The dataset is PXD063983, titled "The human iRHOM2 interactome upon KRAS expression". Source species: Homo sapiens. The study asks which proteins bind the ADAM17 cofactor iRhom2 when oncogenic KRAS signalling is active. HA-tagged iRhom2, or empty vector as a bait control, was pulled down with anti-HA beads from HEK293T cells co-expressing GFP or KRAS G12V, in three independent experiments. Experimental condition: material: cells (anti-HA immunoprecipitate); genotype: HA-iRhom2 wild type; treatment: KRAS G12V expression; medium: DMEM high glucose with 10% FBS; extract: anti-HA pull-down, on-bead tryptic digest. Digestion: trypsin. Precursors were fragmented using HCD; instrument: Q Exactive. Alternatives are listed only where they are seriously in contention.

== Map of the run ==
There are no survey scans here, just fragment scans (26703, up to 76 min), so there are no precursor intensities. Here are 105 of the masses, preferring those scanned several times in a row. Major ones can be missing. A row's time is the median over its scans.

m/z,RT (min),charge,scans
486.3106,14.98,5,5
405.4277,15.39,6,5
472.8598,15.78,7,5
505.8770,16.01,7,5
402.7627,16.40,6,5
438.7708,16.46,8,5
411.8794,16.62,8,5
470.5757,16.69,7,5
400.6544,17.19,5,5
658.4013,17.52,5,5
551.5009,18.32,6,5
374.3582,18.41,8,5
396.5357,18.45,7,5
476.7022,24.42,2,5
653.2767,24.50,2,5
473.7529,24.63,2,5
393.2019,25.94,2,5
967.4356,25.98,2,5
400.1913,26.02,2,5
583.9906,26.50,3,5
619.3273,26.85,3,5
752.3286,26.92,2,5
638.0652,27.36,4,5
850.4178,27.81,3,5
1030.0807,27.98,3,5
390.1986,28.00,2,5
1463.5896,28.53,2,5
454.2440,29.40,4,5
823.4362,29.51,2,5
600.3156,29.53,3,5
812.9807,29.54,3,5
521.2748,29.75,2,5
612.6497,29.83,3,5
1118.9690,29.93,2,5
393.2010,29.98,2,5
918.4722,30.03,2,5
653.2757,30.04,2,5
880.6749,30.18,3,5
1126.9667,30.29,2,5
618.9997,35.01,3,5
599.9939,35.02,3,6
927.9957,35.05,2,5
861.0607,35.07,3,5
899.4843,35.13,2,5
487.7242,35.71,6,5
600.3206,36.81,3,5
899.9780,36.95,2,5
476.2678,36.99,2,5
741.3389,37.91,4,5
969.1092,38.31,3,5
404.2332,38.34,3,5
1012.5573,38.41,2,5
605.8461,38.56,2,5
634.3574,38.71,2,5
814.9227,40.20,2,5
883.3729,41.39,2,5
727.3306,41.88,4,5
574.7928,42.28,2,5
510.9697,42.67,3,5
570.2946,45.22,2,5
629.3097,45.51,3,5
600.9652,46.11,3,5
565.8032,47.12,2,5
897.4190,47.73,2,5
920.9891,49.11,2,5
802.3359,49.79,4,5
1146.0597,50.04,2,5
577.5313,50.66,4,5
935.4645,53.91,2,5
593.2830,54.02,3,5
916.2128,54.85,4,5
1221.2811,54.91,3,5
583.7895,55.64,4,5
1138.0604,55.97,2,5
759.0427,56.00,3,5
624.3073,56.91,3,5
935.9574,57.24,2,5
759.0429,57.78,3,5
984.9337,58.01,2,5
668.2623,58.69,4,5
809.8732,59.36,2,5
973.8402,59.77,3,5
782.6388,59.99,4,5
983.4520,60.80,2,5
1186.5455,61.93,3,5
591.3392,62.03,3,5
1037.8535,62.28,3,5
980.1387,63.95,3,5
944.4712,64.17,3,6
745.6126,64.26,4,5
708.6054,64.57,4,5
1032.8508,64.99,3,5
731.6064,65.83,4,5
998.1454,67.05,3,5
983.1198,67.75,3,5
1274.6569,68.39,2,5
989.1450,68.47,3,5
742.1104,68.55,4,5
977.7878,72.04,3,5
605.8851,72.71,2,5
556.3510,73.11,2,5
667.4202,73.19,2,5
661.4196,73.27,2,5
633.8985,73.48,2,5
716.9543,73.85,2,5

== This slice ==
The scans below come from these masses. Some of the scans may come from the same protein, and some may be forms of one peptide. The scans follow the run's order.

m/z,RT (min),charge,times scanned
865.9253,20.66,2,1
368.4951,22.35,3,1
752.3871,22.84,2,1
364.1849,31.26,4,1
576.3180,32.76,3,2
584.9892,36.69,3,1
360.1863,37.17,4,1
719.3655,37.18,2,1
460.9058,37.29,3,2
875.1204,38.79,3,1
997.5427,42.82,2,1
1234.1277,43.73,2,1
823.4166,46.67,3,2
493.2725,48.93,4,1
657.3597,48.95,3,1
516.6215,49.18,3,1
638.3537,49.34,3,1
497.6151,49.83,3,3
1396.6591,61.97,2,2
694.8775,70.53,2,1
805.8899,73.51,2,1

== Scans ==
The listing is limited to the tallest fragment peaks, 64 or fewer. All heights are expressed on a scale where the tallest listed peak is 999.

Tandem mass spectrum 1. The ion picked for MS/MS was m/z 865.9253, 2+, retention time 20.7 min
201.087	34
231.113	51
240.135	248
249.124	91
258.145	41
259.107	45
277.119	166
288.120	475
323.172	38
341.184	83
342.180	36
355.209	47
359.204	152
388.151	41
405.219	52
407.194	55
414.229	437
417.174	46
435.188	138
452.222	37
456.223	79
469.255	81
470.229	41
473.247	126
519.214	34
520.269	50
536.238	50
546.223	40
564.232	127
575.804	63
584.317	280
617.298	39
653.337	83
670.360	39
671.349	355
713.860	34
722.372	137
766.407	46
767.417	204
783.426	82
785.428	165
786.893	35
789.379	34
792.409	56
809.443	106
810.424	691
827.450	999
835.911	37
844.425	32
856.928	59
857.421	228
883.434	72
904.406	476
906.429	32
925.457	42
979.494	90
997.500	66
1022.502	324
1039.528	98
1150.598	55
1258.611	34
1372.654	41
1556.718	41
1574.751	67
Proposed sequence: SAEFEKPDPTRNPSR (99%)
Protein: Zinc finger CCHC domain-containing protein 17 (ZCCHC17, Q9NP64)
Fragment matches:
359.204: y3
473.247: y4
827.450: y7
414.229: y7 2+
1039.528: y9
520.269: y9 2+
584.317: y10 2+
722.372: y12 2+
786.893: y13 2+
288.120: b3
435.188: b4
564.232: b5
789.379: b7
904.406: b8
1258.611: b11
1372.654: b12
342.180: y3-NH3
456.223: y4-NH3
809.443: y7-H2O
810.424: y7-NH3
405.219: y7-H2O 2+
925.457: y8-NH3
1022.502: y9-NH3
1150.598: y10-NH3
575.804: y10-NH3 2+
713.860: y12-NH3 2+
417.174: b4-H2O
546.223: b5-H2O
407.194: a4
536.238: a5
856.928: precursor-H2O 2+
857.421: precursor-NH3 2+
201.087: AE internal
240.135: EK-H2O internal
249.124: EF-CO internal
258.145: EK internal
259.107: EF-H2O internal
277.119: EF internal
341.184: KPD internal
355.209: PTR internal
469.255: PTRN internal
470.229: EKPD internal
653.337: PTRNPS internal

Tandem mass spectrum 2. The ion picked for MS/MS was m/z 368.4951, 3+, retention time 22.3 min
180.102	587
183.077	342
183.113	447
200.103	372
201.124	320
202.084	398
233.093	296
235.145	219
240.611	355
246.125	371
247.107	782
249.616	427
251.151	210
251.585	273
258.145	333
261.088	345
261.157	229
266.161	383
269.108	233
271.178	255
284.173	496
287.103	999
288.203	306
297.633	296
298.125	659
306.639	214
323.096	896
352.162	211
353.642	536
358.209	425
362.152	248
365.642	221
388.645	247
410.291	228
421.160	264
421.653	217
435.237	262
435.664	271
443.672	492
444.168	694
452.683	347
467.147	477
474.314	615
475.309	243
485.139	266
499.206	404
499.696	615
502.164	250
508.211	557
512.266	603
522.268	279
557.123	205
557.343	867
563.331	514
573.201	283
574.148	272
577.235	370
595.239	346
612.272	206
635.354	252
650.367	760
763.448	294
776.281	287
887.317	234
Proposed sequence: no reliable match

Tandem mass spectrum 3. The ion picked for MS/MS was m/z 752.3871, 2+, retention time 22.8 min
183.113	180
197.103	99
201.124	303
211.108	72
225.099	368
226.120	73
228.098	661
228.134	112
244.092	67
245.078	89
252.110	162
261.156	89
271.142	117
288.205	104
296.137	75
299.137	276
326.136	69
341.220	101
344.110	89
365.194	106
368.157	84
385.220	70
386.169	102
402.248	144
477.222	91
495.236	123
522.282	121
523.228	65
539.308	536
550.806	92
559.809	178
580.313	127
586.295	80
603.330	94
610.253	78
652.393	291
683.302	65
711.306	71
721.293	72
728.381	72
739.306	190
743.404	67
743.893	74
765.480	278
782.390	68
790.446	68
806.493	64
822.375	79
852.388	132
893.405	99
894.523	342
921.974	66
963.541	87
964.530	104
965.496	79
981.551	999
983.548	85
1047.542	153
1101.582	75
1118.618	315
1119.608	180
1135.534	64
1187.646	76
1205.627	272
Proposed sequence: [Delta:H(2)C(2)]-SGGASHSELIHNLR (90%)
Protein: Protein-L-isoaspartate(D-aspartate) O-methyltransferase (PCMT1, P22061)
Fragment matches:
288.205: y2
402.248: y3
539.308: y4
652.393: y5
765.480: y6
894.523: y7
981.551: y8
1118.618: y9
559.809: y9 2+
603.330: y10 2+
228.098: b3
299.137: b4
386.169: b5
523.228: b6
610.253: b7
739.306: b8
852.388: b9
385.220: y3-NH3
522.282: y4-NH3
963.541: y8-H2O
964.530: y8-NH3
1101.582: y9-NH3
550.806: y9-H2O 2+
1187.646: y10-H2O
368.157: b5-H2O
721.293: b8-H2O
271.142: a4
495.236: a6
711.306: a8
197.103: SH-CO internal
225.099: SH internal
228.134: NL internal
252.110: HN internal
296.137: ASH internal
365.194: IHN internal

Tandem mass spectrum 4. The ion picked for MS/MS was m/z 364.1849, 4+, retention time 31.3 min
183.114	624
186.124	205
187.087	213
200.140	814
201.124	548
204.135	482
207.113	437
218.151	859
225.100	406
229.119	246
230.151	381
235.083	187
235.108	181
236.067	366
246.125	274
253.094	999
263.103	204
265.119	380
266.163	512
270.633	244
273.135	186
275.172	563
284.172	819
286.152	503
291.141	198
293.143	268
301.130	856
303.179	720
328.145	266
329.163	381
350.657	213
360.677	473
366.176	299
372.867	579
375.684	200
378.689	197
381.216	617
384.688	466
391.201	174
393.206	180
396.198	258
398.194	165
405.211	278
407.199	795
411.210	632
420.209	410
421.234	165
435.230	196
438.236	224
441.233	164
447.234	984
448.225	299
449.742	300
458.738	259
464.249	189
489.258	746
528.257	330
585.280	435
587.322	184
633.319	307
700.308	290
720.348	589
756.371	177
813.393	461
Proposed sequence: no confident match

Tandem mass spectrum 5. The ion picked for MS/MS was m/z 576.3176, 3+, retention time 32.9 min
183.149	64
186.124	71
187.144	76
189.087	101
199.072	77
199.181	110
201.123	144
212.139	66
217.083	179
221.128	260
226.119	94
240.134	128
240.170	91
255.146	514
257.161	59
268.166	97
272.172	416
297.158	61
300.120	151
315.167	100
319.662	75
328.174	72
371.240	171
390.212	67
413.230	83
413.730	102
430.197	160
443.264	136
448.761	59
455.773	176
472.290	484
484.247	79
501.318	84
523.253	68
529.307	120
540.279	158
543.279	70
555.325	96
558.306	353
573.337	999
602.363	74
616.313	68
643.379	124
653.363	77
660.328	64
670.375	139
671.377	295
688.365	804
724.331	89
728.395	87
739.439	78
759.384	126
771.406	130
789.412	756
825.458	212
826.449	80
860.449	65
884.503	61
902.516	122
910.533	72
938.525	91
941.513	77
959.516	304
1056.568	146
Proposed sequence: KGEKDIPGLTDTTVPR (99%)
Protein: Small ribosomal subunit protein eS6 (RPS6, P62753)
Fragment matches:
272.172: y2
371.240: y3
472.290: y4
573.337: y5
688.365: y6
789.412: y7
959.516: y9
1056.568: y10
771.406: y14 2+
186.124: b2
315.167: b3
443.264: b4
671.377: b6
825.458: b8
413.230: b8 2+
938.525: b9
728.395: b14 2+
255.146: y2-NH3
555.325: y5-H2O
941.513: y9-H2O
297.158: b3-H2O
540.279: b5-H2O
653.363: b6-H2O
643.379: a6
910.533: a9
189.087: TD-CO internal
199.072: TD-H2O internal
201.123: TV internal
217.083: TD internal
268.166: IPG internal
430.197: GEKD internal

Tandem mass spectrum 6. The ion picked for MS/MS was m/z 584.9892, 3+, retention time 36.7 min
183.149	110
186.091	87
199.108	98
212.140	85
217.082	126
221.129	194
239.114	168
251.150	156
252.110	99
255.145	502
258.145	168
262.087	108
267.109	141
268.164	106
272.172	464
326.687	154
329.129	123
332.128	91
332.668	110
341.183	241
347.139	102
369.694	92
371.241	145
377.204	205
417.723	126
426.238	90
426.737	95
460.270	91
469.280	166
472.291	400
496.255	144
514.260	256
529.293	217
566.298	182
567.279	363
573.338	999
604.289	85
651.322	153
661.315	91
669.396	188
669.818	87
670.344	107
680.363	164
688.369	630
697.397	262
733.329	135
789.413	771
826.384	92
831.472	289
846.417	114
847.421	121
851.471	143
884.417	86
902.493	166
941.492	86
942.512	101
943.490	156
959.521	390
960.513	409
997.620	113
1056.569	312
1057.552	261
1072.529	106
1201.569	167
Against scan 5, this peptide measures about 26.01 Da heavier. Shared peaks include that scan's y2, y3, y4, y5, y6, y7, y9 and y10. Shifted by that mass: scan 5's b2 to 212.140, b3 to 341.183, b4 to 469.280, b6 to 697.397, b8 to 851.471.
Proposed sequence: [Delta:H(2)C(2)]-KGEKDIPGLTDTTVPR (80%)
Protein: Small ribosomal subunit protein eS6 (RPS6, P62753), if the peptide is right
Fragment matches:
272.172: y2
371.241: y3
472.291: y4
573.338: y5
688.369: y6
789.413: y7
902.493: y8
959.521: y9
1056.569: y10
212.140: b2
341.183: b3
469.280: b4
697.397: b6
851.471: b8
426.238: b8 2+
255.145: y2-NH3
670.344: y6-H2O
566.298: b5-H2O
567.279: b5-NH3
680.363: b6-NH3
417.723: b8-NH3 2+
669.396: a6
217.082: TD internal
258.145: EK internal
268.164: IPG internal
426.737: b8 2+ M+1

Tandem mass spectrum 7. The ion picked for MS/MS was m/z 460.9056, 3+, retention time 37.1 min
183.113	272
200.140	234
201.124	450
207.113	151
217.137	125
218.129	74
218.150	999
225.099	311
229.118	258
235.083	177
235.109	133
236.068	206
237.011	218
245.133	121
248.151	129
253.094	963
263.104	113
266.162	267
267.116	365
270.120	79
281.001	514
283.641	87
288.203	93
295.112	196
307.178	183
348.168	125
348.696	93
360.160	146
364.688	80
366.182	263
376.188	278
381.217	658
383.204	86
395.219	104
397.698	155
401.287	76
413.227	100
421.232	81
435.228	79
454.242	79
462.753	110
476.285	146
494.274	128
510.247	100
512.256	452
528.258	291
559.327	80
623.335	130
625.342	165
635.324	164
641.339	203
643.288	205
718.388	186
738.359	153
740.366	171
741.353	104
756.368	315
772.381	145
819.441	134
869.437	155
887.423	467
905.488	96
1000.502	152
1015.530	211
Proposed sequence: LDHKFDLMYAK (99%)
Protein: Tubulin alpha-1B chain (TUBA1B, P68363) (or a close relative)
Fragment matches:
218.150: y2
381.217: y3
512.256: y4
625.342: y5
740.366: y6
887.423: y7
1015.530: y8
229.118: b2
366.182: b3
494.274: b4
641.339: b5
756.368: b6
869.437: b7
435.228: b7 2+
1000.502: b8
200.140: y2-H2O
348.168: b3-H2O
623.335: b5-H2O
738.359: b6-H2O
201.124: a2
207.113: YA-CO internal
217.137: LM-CO internal
225.099: DH-CO internal
235.109: YA internal
245.133: LM internal
253.094: DH internal
263.104: FD internal
266.162: HK internal
267.116: MY-CO internal
295.112: MY internal
360.160: DLM internal
376.188: FDL internal
413.227: HKF internal
528.258: DHKF internal

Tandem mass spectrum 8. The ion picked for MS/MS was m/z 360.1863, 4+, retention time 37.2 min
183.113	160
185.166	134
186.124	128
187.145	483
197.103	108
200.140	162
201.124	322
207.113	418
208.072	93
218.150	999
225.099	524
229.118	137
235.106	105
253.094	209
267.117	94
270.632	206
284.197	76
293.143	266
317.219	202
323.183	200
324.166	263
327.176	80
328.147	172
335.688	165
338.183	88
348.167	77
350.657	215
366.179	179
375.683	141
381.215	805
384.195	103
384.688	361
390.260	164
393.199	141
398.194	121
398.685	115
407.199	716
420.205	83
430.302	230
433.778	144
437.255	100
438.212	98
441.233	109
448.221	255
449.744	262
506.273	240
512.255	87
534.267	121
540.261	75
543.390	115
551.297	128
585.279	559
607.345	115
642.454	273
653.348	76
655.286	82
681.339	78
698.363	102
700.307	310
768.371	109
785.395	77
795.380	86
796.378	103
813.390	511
Against scan 7, this peptide measures about 57.02 Da heavier. Shared peaks include scan 7's b2, b3, y2, y3 and y4. Shifted by that mass: that scan's b4 to 551.297, b5 to 698.363, b6 to 813.390.
Proposed sequence: LDHK[Carbamidomethyl]FDLMYAK (65%) or [Carbamidomethyl]-LDHKFDLMYAK (5%)
Same sequence; the site is what is uncertain.
Protein: Tubulin alpha-1B chain (TUBA1B, P68363) (or a close relative), if the peptide is right
Fragment matches for the first candidate:
218.150: y2
381.215: y3
512.255: y4
229.118: b2
366.179: b3
551.297: b4
698.363: b5
813.390: b6
407.199: b6 2+
200.140: y2-H2O
348.167: b3-H2O
534.267: b4-NH3
681.339: b5-NH3
795.380: b6-H2O
398.194: b6-H2O 2+
398.685: b6-NH3 2+
201.124: a2
338.183: a3
785.395: a6
438.212: DHK[Carbamidomethyl] internal
448.221: K[Carbamidomethyl]FD internal
585.279: DHK[Carbamidomethyl]F internal

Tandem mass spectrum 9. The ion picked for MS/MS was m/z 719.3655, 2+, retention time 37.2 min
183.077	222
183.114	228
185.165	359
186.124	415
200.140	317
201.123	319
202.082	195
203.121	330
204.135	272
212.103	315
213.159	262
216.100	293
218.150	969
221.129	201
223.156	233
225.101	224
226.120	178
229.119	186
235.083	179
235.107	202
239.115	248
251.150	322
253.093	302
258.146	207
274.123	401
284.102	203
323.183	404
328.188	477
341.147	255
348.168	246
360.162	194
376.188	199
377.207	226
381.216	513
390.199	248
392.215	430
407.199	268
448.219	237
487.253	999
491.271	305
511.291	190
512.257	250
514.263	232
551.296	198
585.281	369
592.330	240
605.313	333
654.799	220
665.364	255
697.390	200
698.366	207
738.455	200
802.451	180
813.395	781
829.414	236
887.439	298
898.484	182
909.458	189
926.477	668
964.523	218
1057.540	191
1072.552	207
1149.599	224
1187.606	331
Against scan 7, the neutral mass is about 57.02 Da heavier. Shared peaks include scan 7's b2, y2, y3, y4 and y7. Shifted by that mass: scan 7's b4 to 551.296, b5 to 698.366, b6 to 813.395, b7 to 926.477, y8 to 1072.552.
Proposed sequence: LDHK[Carbamidomethyl]FDLMYAK (90%)
Protein: Tubulin alpha-1B chain (TUBA1B, P68363) (or a close relative)
Fragment matches:
218.150: y2
381.216: y3
512.257: y4
887.439: y7
1072.552: y8
605.313: y9 2+
229.119: b2
551.296: b4
698.366: b5
813.395: b6
407.199: b6 2+
926.477: b7
200.140: y2-H2O
348.168: b3-H2O
909.458: b7-NH3
201.123: a2
898.484: a7
360.162: DLM internal
376.188: FDL internal
448.219: K[Carbamidomethyl]FD internal
585.281: DHK[Carbamidomethyl]F internal

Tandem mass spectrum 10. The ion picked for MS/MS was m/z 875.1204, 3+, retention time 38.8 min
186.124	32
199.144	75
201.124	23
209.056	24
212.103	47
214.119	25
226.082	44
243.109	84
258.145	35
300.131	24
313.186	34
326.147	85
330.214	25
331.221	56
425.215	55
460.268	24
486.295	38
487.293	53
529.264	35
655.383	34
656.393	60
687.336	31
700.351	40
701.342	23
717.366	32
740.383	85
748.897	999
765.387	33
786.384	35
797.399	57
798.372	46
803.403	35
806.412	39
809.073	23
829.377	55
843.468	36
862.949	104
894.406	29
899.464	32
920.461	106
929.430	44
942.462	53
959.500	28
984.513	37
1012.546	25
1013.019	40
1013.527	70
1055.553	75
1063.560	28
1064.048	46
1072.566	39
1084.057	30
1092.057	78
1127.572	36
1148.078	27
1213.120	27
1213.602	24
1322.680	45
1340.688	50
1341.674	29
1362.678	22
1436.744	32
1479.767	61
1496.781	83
Proposed sequence: VVNQGTGKDLDPNNVIIEQEERR (99%)
Protein: Zinc finger CCHC domain-containing protein 17 (ZCCHC17, Q9NP64)
Fragment matches:
331.221: y2
460.268: y3
717.366: y5
959.500: y7
1072.566: y8
1496.781: y12
748.897: y12 2+
806.412: y13 2+
862.949: y14 2+
920.461: y15 2+
984.513: y16 2+
1013.019: y17 2+
1063.560: y18 2+
1092.057: y19 2+
1213.120: y21 2+
809.073: y21 3+
199.144: b2
313.186: b3
899.464: b9
1012.546: b10
1127.572: b11
700.351: y5-NH3
829.377: y6-NH3
942.462: y7-NH3
1055.553: y8-NH3
1479.767: y12-NH3
740.383: y12-NH3 2+
797.399: y13-H2O 2+
186.124: GK internal
212.103: PN internal
214.119: VN internal
243.109: NQ internal
300.131: NQG internal
326.147: PNN internal
425.215: PNNV internal
1013.527: y17 2+ M+1

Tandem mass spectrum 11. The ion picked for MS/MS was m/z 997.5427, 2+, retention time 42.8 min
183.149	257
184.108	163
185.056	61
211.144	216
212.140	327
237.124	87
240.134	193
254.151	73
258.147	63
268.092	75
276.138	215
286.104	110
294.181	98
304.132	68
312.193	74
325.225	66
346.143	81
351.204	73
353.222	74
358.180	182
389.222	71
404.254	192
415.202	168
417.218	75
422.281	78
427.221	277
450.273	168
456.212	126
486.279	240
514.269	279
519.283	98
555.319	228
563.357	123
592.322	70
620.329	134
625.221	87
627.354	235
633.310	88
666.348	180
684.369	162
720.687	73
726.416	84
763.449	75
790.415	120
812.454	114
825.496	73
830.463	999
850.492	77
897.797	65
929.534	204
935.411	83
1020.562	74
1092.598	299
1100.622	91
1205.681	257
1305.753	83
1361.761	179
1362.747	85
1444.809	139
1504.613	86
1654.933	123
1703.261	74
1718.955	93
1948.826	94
Proposed sequence: M[Oxidation]KPLM[Oxidation]GVIYVPLTDKEK (99%)
Protein: Protein-L-isoaspartate(D-aspartate) O-methyltransferase (PCMT1, P22061)
Fragment matches:
404.254: y3
519.283: y4
620.329: y5
830.463: y7
929.534: y8
1092.598: y9
1205.681: y10
1361.761: y12
276.138: b2
486.279: b4
633.310: b5
1718.955: b15
258.147: y2-H2O
812.454: y7-H2O
1444.809: y13-CH4SO
212.140: b2-CH4SO
422.281: b4-CH4SO
1100.622: b10-CH4SO
1654.933: b15-CH4SO
294.181: PLT-H2O internal
304.132: M[Oxidation]GV internal
312.193: PLT internal
358.180: PLM[Oxidation] internal
415.202: PLM[Oxidation]G internal
417.218: LM[Oxidation]GV internal
427.221: PLTD internal
514.269: PLM[Oxidation]GV internal
555.319: PLTDK internal
627.354: PLM[Oxidation]GVI internal

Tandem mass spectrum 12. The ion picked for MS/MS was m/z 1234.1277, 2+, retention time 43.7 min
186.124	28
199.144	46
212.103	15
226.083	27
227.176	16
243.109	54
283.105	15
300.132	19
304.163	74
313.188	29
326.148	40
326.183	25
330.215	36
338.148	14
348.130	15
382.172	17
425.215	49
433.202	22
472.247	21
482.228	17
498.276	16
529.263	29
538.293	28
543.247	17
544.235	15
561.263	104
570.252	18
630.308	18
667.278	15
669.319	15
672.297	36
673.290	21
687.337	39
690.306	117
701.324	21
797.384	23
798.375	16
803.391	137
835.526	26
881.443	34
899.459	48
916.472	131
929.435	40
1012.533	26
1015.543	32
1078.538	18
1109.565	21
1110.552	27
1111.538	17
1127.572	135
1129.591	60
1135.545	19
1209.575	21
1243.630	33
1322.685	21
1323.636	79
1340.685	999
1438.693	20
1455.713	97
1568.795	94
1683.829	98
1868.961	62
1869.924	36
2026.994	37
Relative to scan 10, this peptide measures about 156.10 Da lighter. Shared peaks include scan 10's b2, b3, b9 and b11. Shifted by that mass: that scan's y3 to 304.163 (y2 here), y5 to 561.263 (y4 here), y7 to 803.391 (y6 here), y8 to 916.472 (y7 here), y12 to 1340.685 (y11 here).
Proposed sequence: VVNQGTGKDLDPNNVIIEQEER (99%)
Protein: Zinc finger CCHC domain-containing protein 17 (ZCCHC17, Q9NP64)
Fragment matches:
304.163: y2
433.202: y3
561.263: y4
690.306: y5
803.391: y6
916.472: y7
1015.543: y8
1129.591: y9
1243.630: y10
1340.685: y11
1455.713: y12
1568.795: y13
1683.829: y14
2026.994: y18
199.144: b2
313.188: b3
899.459: b9
1127.572: b11
543.247: y4-H2O
544.235: y4-NH3
672.297: y5-H2O
1438.693: y12-NH3
881.443: b9-H2O
1109.565: b11-H2O
1110.552: b11-NH3
186.124: GK internal
212.103: PN internal
227.176: II internal
243.109: NQ internal
300.132: NQG internal
326.148: PNN internal
425.215: PNNV internal

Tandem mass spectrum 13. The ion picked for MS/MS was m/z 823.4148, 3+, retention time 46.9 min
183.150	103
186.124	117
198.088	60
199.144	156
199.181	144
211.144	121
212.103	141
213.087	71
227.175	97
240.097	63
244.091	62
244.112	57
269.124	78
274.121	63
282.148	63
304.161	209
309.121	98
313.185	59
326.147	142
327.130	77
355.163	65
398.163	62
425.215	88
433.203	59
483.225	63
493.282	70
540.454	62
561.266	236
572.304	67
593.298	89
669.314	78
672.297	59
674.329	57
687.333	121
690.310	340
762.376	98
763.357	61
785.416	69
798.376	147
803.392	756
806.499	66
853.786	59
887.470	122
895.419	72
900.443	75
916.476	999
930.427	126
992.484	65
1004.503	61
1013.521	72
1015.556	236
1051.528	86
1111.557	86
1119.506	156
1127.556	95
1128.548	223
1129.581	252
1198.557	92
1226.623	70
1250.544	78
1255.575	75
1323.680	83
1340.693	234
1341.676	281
Relative to scan 12, the neutral mass is about 0.98 Da heavier. Recurring here: scan 12's y3, y4, y5, y6, y7, y8, y9 and y11. Moved by the same mass: scan 12's b9 to 900.443, b11 to 1128.548.
Proposed sequence: VVNQ[Deamidated]GTGKDLDPNNVIIEQEER (60%) or VVN[Deamidated]QGTGKDLDPNNVIIEQEER (20%)
Same sequence; the site is what is uncertain.
Protein: Zinc finger CCHC domain-containing protein 17 (ZCCHC17, Q9NP64), if the peptide is right
Fragment matches for the first candidate:
304.161: y2
433.203: y3
561.266: y4
690.310: y5
803.392: y6
916.476: y7
1015.556: y8
1129.581: y9
1340.693: y11
199.144: b2
313.185: b3
785.416: b8
900.443: b9
1013.521: b10
1128.548: b11
672.297: y5-H2O
1111.557: y9-H2O
1226.623: y10-NH3
1323.680: y11-NH3
186.124: GK internal
199.181: II-CO internal
212.103: PN internal
213.087: DP internal
227.175: II internal
244.091: NQ[Deamidated] internal
326.147: PNN internal
327.130: DPN internal
425.215: PNNV internal

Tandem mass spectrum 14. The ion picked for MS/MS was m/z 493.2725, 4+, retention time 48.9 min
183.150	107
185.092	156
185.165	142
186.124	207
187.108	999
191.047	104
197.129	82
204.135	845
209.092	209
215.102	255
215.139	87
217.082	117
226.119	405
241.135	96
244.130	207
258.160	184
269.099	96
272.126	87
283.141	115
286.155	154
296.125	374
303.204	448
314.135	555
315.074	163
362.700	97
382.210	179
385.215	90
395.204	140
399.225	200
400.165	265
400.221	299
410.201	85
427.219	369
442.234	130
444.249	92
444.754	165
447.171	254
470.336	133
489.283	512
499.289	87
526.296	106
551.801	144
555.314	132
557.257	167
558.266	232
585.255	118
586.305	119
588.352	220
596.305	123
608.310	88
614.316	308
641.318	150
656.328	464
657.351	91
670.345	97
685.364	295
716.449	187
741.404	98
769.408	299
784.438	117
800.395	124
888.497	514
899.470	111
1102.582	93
Proposed sequence: unassigned

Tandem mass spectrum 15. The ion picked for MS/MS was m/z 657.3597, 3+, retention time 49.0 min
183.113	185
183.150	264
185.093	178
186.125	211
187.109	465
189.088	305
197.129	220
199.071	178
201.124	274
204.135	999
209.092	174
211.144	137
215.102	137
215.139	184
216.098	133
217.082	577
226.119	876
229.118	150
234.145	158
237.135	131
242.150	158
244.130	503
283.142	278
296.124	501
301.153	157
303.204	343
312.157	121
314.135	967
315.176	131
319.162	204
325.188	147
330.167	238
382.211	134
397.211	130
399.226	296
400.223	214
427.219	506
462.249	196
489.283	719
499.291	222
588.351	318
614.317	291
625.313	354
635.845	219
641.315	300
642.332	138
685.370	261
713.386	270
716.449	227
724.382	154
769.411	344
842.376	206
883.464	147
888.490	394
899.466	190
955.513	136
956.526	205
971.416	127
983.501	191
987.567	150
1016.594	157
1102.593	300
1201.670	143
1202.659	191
Proposed sequence: unknown

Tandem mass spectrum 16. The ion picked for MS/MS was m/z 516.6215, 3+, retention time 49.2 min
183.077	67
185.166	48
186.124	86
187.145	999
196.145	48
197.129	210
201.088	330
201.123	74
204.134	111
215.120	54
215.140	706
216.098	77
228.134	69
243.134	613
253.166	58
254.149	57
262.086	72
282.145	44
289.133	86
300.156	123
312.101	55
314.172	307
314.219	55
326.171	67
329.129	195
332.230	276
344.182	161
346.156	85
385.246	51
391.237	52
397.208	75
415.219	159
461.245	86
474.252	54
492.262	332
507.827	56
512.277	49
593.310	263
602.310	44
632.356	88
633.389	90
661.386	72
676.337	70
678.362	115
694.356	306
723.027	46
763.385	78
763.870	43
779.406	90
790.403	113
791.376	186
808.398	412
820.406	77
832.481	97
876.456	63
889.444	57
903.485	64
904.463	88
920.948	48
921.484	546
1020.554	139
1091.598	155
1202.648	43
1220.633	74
Proposed sequence: ITLEAVLNTTC[Carbamidomethyl]KK[Carbamidomethyl] (35%) or ITLEAVLNTTC[Carbamidomethyl]K[Carbamidomethyl]K (35%)
Same sequence; the site is what is uncertain.
Protein: Zinc finger CCHC domain-containing protein 17 (ZCCHC17, Q9NP64), if the peptide is right
Fragment matches for the first candidate:
204.134: y1
332.230: y2
492.262: y3
593.310: y4
694.356: y5
808.398: y6
921.484: y7
461.245: y7 2+
1020.554: y8
1091.598: y9
1220.633: y10
215.140: b2
186.124: y1-H2O
314.219: y2-H2O
474.252: y3-H2O
791.376: y6-NH3
904.463: y7-NH3
602.310: y10-NH3 2+
197.129: b2-H2O
187.145: a2
183.077: EA-H2O internal
201.088: EA internal
216.098: NT internal
228.134: LN internal
243.134: LE internal
262.086: TC[Carbamidomethyl] internal
282.145: EAV-H2O internal
289.133: C[Carbamidomethyl]K internal
300.156: EAV internal
314.172: LEA internal
326.171: TLE-H2O internal
344.182: TLE internal
415.219: TLEA internal

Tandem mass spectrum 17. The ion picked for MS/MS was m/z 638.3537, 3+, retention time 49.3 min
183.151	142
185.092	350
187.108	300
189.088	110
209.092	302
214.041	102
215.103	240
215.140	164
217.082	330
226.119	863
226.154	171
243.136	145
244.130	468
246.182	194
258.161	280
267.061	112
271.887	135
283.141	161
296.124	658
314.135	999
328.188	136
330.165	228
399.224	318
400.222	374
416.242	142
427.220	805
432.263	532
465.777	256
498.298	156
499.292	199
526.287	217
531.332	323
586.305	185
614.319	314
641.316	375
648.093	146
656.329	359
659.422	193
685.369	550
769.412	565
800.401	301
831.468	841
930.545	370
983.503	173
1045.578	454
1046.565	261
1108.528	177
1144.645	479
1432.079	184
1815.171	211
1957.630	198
Proposed sequence: VDKPSEIVDVGDKVWVK (99%)
Protein: Zinc finger CCHC domain-containing protein 17 (ZCCHC17, Q9NP64)
Fragment matches:
246.182: y2
432.263: y3
531.332: y4
659.422: y5
831.468: y7
416.242: y7 2+
930.545: y8
465.777: y8 2+
1045.578: y9
1144.645: y10
215.103: b2
656.329: b6
769.412: b7
983.503: b9
685.369: y12-NH3 2+
187.108: a2
296.124: PSE-H2O internal
314.135: PSE internal
328.188: IVD internal
330.165: SEI internal
400.222: VGDK internal
427.220: PSEI internal
526.287: PSEIV internal
641.316: PSEIVD internal

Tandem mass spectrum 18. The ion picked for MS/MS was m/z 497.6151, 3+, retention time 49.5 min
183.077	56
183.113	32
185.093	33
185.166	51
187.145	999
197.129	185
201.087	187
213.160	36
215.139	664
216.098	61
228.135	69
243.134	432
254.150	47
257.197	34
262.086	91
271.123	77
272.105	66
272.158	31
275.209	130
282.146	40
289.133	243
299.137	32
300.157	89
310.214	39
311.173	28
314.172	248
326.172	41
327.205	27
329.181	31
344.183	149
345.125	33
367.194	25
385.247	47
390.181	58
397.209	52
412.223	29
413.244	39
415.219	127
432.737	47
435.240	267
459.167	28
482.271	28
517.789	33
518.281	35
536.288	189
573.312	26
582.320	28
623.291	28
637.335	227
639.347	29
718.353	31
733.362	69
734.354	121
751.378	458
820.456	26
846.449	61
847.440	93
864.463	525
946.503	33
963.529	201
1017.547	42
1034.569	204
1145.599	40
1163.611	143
Proposed sequence: ITLEAVLNTTC[Carbamidomethyl]KK (99%)
Protein: Zinc finger CCHC domain-containing protein 17 (ZCCHC17, Q9NP64)
Fragment matches:
275.209: y2
435.240: y3
536.288: y4
637.335: y5
751.378: y6
864.463: y7
432.737: y7 2+
963.529: y8
482.271: y8 2+
1034.569: y9
517.789: y9 2+
1163.611: y10
215.139: b2
257.197: y2-H2O
518.281: y4-H2O
733.362: y6-H2O
734.354: y6-NH3
846.449: y7-H2O
847.440: y7-NH3
946.503: y8-NH3
1017.547: y9-NH3
1145.599: y10-H2O
197.129: b2-H2O
310.214: b3-H2O
187.145: a2
183.077: EA-H2O internal
185.166: VL-CO internal
201.087: EA internal
213.160: VL internal
216.098: NT internal
228.135: LN internal
243.134: LE internal
262.086: TC[Carbamidomethyl] internal
282.146: EAV-H2O internal
289.133: C[Carbamidomethyl]K internal
300.157: EAV internal
311.173: LNT-H2O internal
314.172: LEA internal
326.172: TLE-H2O internal
327.205: VLN internal
329.181: LNT internal
344.183: TLE internal
390.181: TC[Carbamidomethyl]K internal
413.244: LEAV internal
415.219: TLEA internal

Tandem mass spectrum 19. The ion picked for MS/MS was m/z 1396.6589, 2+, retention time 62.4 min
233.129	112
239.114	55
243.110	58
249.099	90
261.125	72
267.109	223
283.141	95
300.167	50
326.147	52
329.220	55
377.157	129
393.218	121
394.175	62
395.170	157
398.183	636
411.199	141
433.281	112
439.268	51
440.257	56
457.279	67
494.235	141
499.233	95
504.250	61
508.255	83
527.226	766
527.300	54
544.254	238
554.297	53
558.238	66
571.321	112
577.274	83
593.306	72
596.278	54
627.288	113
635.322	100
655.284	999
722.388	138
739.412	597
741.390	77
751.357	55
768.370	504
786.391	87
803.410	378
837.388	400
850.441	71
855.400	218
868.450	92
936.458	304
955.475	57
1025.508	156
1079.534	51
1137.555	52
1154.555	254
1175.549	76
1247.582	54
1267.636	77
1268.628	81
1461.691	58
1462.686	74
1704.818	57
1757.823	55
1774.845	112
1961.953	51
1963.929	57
Proposed sequence: [Delta:H(2)C(2)]-AYHEQLSVAEITNAC[Carbamidomethyl]FEPANQM[Oxidation]VK (90%)
Protein: Tubulin alpha-1B chain (TUBA1B, P68363) (or a close relative)
Fragment matches:
393.218: y3
635.322: y5
803.410: y7
1079.534: y9
261.125: b2
398.183: b3
527.226: b4
655.284: b5
768.370: b6
855.400: b7
1025.508: b9
1154.555: b10
1267.636: b11
329.220: y3-CH4SO
457.279: y4-CH4SO
504.250: y4-NH3
571.321: y5-CH4SO
739.412: y7-CH4SO
786.391: y7-NH3
868.450: y8-CH4SO
1175.549: y10-CH4SO
1461.691: y13-CH4SO
1774.845: y16-CH4SO
243.110: b2-H2O
837.388: b7-H2O
936.458: b8-H2O
233.129: a2
499.233: a4
627.288: a5
239.114: HE-CO internal
249.099: HE-H2O internal
267.109: HE internal
283.141: PAN internal
377.157: HEQ-H2O internal
395.170: HEQ internal
411.199: PANQ internal
508.255: HEQL internal
558.238: PANQM[Oxidation] internal
1462.686: y13-CH4SO M+1

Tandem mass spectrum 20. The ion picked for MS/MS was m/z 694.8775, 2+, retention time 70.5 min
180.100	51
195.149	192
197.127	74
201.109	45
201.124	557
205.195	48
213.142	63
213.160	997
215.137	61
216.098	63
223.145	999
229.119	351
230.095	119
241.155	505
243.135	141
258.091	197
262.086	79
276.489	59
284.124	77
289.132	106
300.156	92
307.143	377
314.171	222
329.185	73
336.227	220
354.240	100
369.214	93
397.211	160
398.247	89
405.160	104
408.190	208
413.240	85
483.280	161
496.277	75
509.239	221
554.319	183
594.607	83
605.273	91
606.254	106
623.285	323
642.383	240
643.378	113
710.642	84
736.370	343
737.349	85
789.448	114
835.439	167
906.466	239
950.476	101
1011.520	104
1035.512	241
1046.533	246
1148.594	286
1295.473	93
Proposed sequence: [Delta:H(2)C(2)]-ITLEAVLNTTC[Carbamidomethyl]K (90%)
Protein: Zinc finger CCHC domain-containing protein 17 (ZCCHC17, Q9NP64)
Fragment matches:
307.143: y2
408.190: y3
509.239: y4
623.285: y5
736.370: y6
835.439: y7
906.466: y8
1035.512: y9
1148.594: y10
241.155: b2
354.240: b3
483.280: b4
554.319: b5
289.132: y2-H2O
605.273: y5-H2O
606.254: y5-NH3
223.145: b2-H2O
336.227: b3-H2O
213.160: a2
197.127: TL-H2O internal
215.137: TL internal
216.098: NT internal
243.135: LE internal
262.086: TC[Carbamidomethyl] internal
300.156: EAV internal
314.171: LEA internal
329.185: LNT internal
413.240: LEAV internal

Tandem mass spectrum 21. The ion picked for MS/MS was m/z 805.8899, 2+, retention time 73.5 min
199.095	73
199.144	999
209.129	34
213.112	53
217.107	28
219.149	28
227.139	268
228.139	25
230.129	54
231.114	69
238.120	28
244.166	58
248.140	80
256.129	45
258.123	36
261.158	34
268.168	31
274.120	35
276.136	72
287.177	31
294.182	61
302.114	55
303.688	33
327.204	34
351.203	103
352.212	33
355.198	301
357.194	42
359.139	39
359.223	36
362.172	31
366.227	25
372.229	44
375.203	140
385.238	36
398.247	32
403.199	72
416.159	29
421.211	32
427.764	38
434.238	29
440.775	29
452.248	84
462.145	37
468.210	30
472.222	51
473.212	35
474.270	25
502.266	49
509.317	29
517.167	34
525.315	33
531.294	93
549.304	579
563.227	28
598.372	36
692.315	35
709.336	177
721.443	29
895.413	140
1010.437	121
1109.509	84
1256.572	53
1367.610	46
Proposed sequence: [Delta:H(2)C(2)]-SIQFVDWC[Carbamidomethyl]PTGFK (90%)
Protein: Tubulin alpha-1B chain (TUBA1B, P68363) (or a close relative)
Fragment matches:
294.182: y2
351.203: y3
452.248: y4
549.304: y5
709.336: y6
895.413: y7
1010.437: y8
1109.509: y9
1256.572: y10
227.139: b2
355.198: b3
502.266: b4
434.238: y4-H2O
531.294: y5-H2O
692.315: y6-NH3
1367.610: y11-NH3
209.129: b2-H2O
199.144: a2
327.204: a3
474.270: a4
238.120: PTG-H2O internal
248.140: QF-CO internal
256.129: PTG internal
274.120: DW-CO internal
276.136: QF internal
302.114: DW internal
359.139: C[Carbamidomethyl]PT internal
362.172: FVD internal
375.203: QFV internal
403.199: PTGF internal
416.159: C[Carbamidomethyl]PTG internal
462.145: DWC[Carbamidomethyl] internal

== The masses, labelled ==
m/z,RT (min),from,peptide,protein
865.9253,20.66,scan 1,SAEFEKPDPTRNPSR,ZCCHC17
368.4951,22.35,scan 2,no label,-
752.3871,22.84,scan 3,[Delta:H(2)C(2)]-SGGASHSELIHNLR,PCMT1
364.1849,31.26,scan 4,no label,-
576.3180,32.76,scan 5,KGEKDIPGLTDTTVPR,RPS6
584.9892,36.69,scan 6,[Delta:H(2)C(2)]-KGEKDIPGLTDTTVPR (uncertain),"RPS6, if the peptide is right"
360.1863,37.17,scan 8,LDHK[Carbamidomethyl]FDLMYAK (uncertain),"TUBA1B (or a close relative), if the peptide is right"
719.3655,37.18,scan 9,LDHK[Carbamidomethyl]FDLMYAK,TUBA1B (or a close relative)
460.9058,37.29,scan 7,LDHKFDLMYAK,TUBA1B (or a close relative)
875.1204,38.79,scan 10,VVNQGTGKDLDPNNVIIEQEERR,ZCCHC17
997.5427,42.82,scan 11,M[Oxidation]KPLM[Oxidation]GVIYVPLTDKEK,PCMT1
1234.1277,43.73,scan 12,VVNQGTGKDLDPNNVIIEQEER,ZCCHC17
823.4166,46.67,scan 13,VVNQ[Deamidated]GTGKDLDPNNVIIEQEER (uncertain),"ZCCHC17, if the peptide is right"
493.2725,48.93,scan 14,no label,-
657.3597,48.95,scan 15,no label,-
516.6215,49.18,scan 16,ITLEAVLNTTC[Carbamidomethyl]KK[Carbamidomethyl] (only a guess),"ZCCHC17, if the peptide is right"
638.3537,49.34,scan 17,VDKPSEIVDVGDKVWVK,ZCCHC17
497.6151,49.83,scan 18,ITLEAVLNTTC[Carbamidomethyl]KK,ZCCHC17
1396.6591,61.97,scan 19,[Delta:H(2)C(2)]-AYHEQLSVAEITNAC[Carbamidomethyl]FEPANQM[Oxidation]VK,TUBA1B (or a close relative)
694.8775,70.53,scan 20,[Delta:H(2)C(2)]-ITLEAVLNTTC[Carbamidomethyl]K,ZCCHC17
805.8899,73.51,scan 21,[Delta:H(2)C(2)]-SIQFVDWC[Carbamidomethyl]PTGFK,TUBA1B (or a close relative)

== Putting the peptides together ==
- Scans 1, 10, 12, 17, 18 and 20: 6 peptides of Zinc finger CCHC domain-containing protein 17 (ZCCHC17, Q9NP64). These scans cover residues 54-70, 89-111, 123-135 and 170-184 of its 241 residues. Scans 13 and 16 may belong here too.
- Scans 3 and 11: 2 peptides of Protein-L-isoaspartate(D-aspartate) O-methyltransferase (PCMT1, P22061). These scans cover residues 5-18 and 205-221 of its 227 residues.
- Scans 7, 9, 19 and 21: 3 peptides of Tubulin alpha-1B chain (TUBA1B, P68363). These scans cover residues 281-304, 340-352 and 391-401 of its 451 residues. Each could also come from a close relative. Scan 8 may belong here too.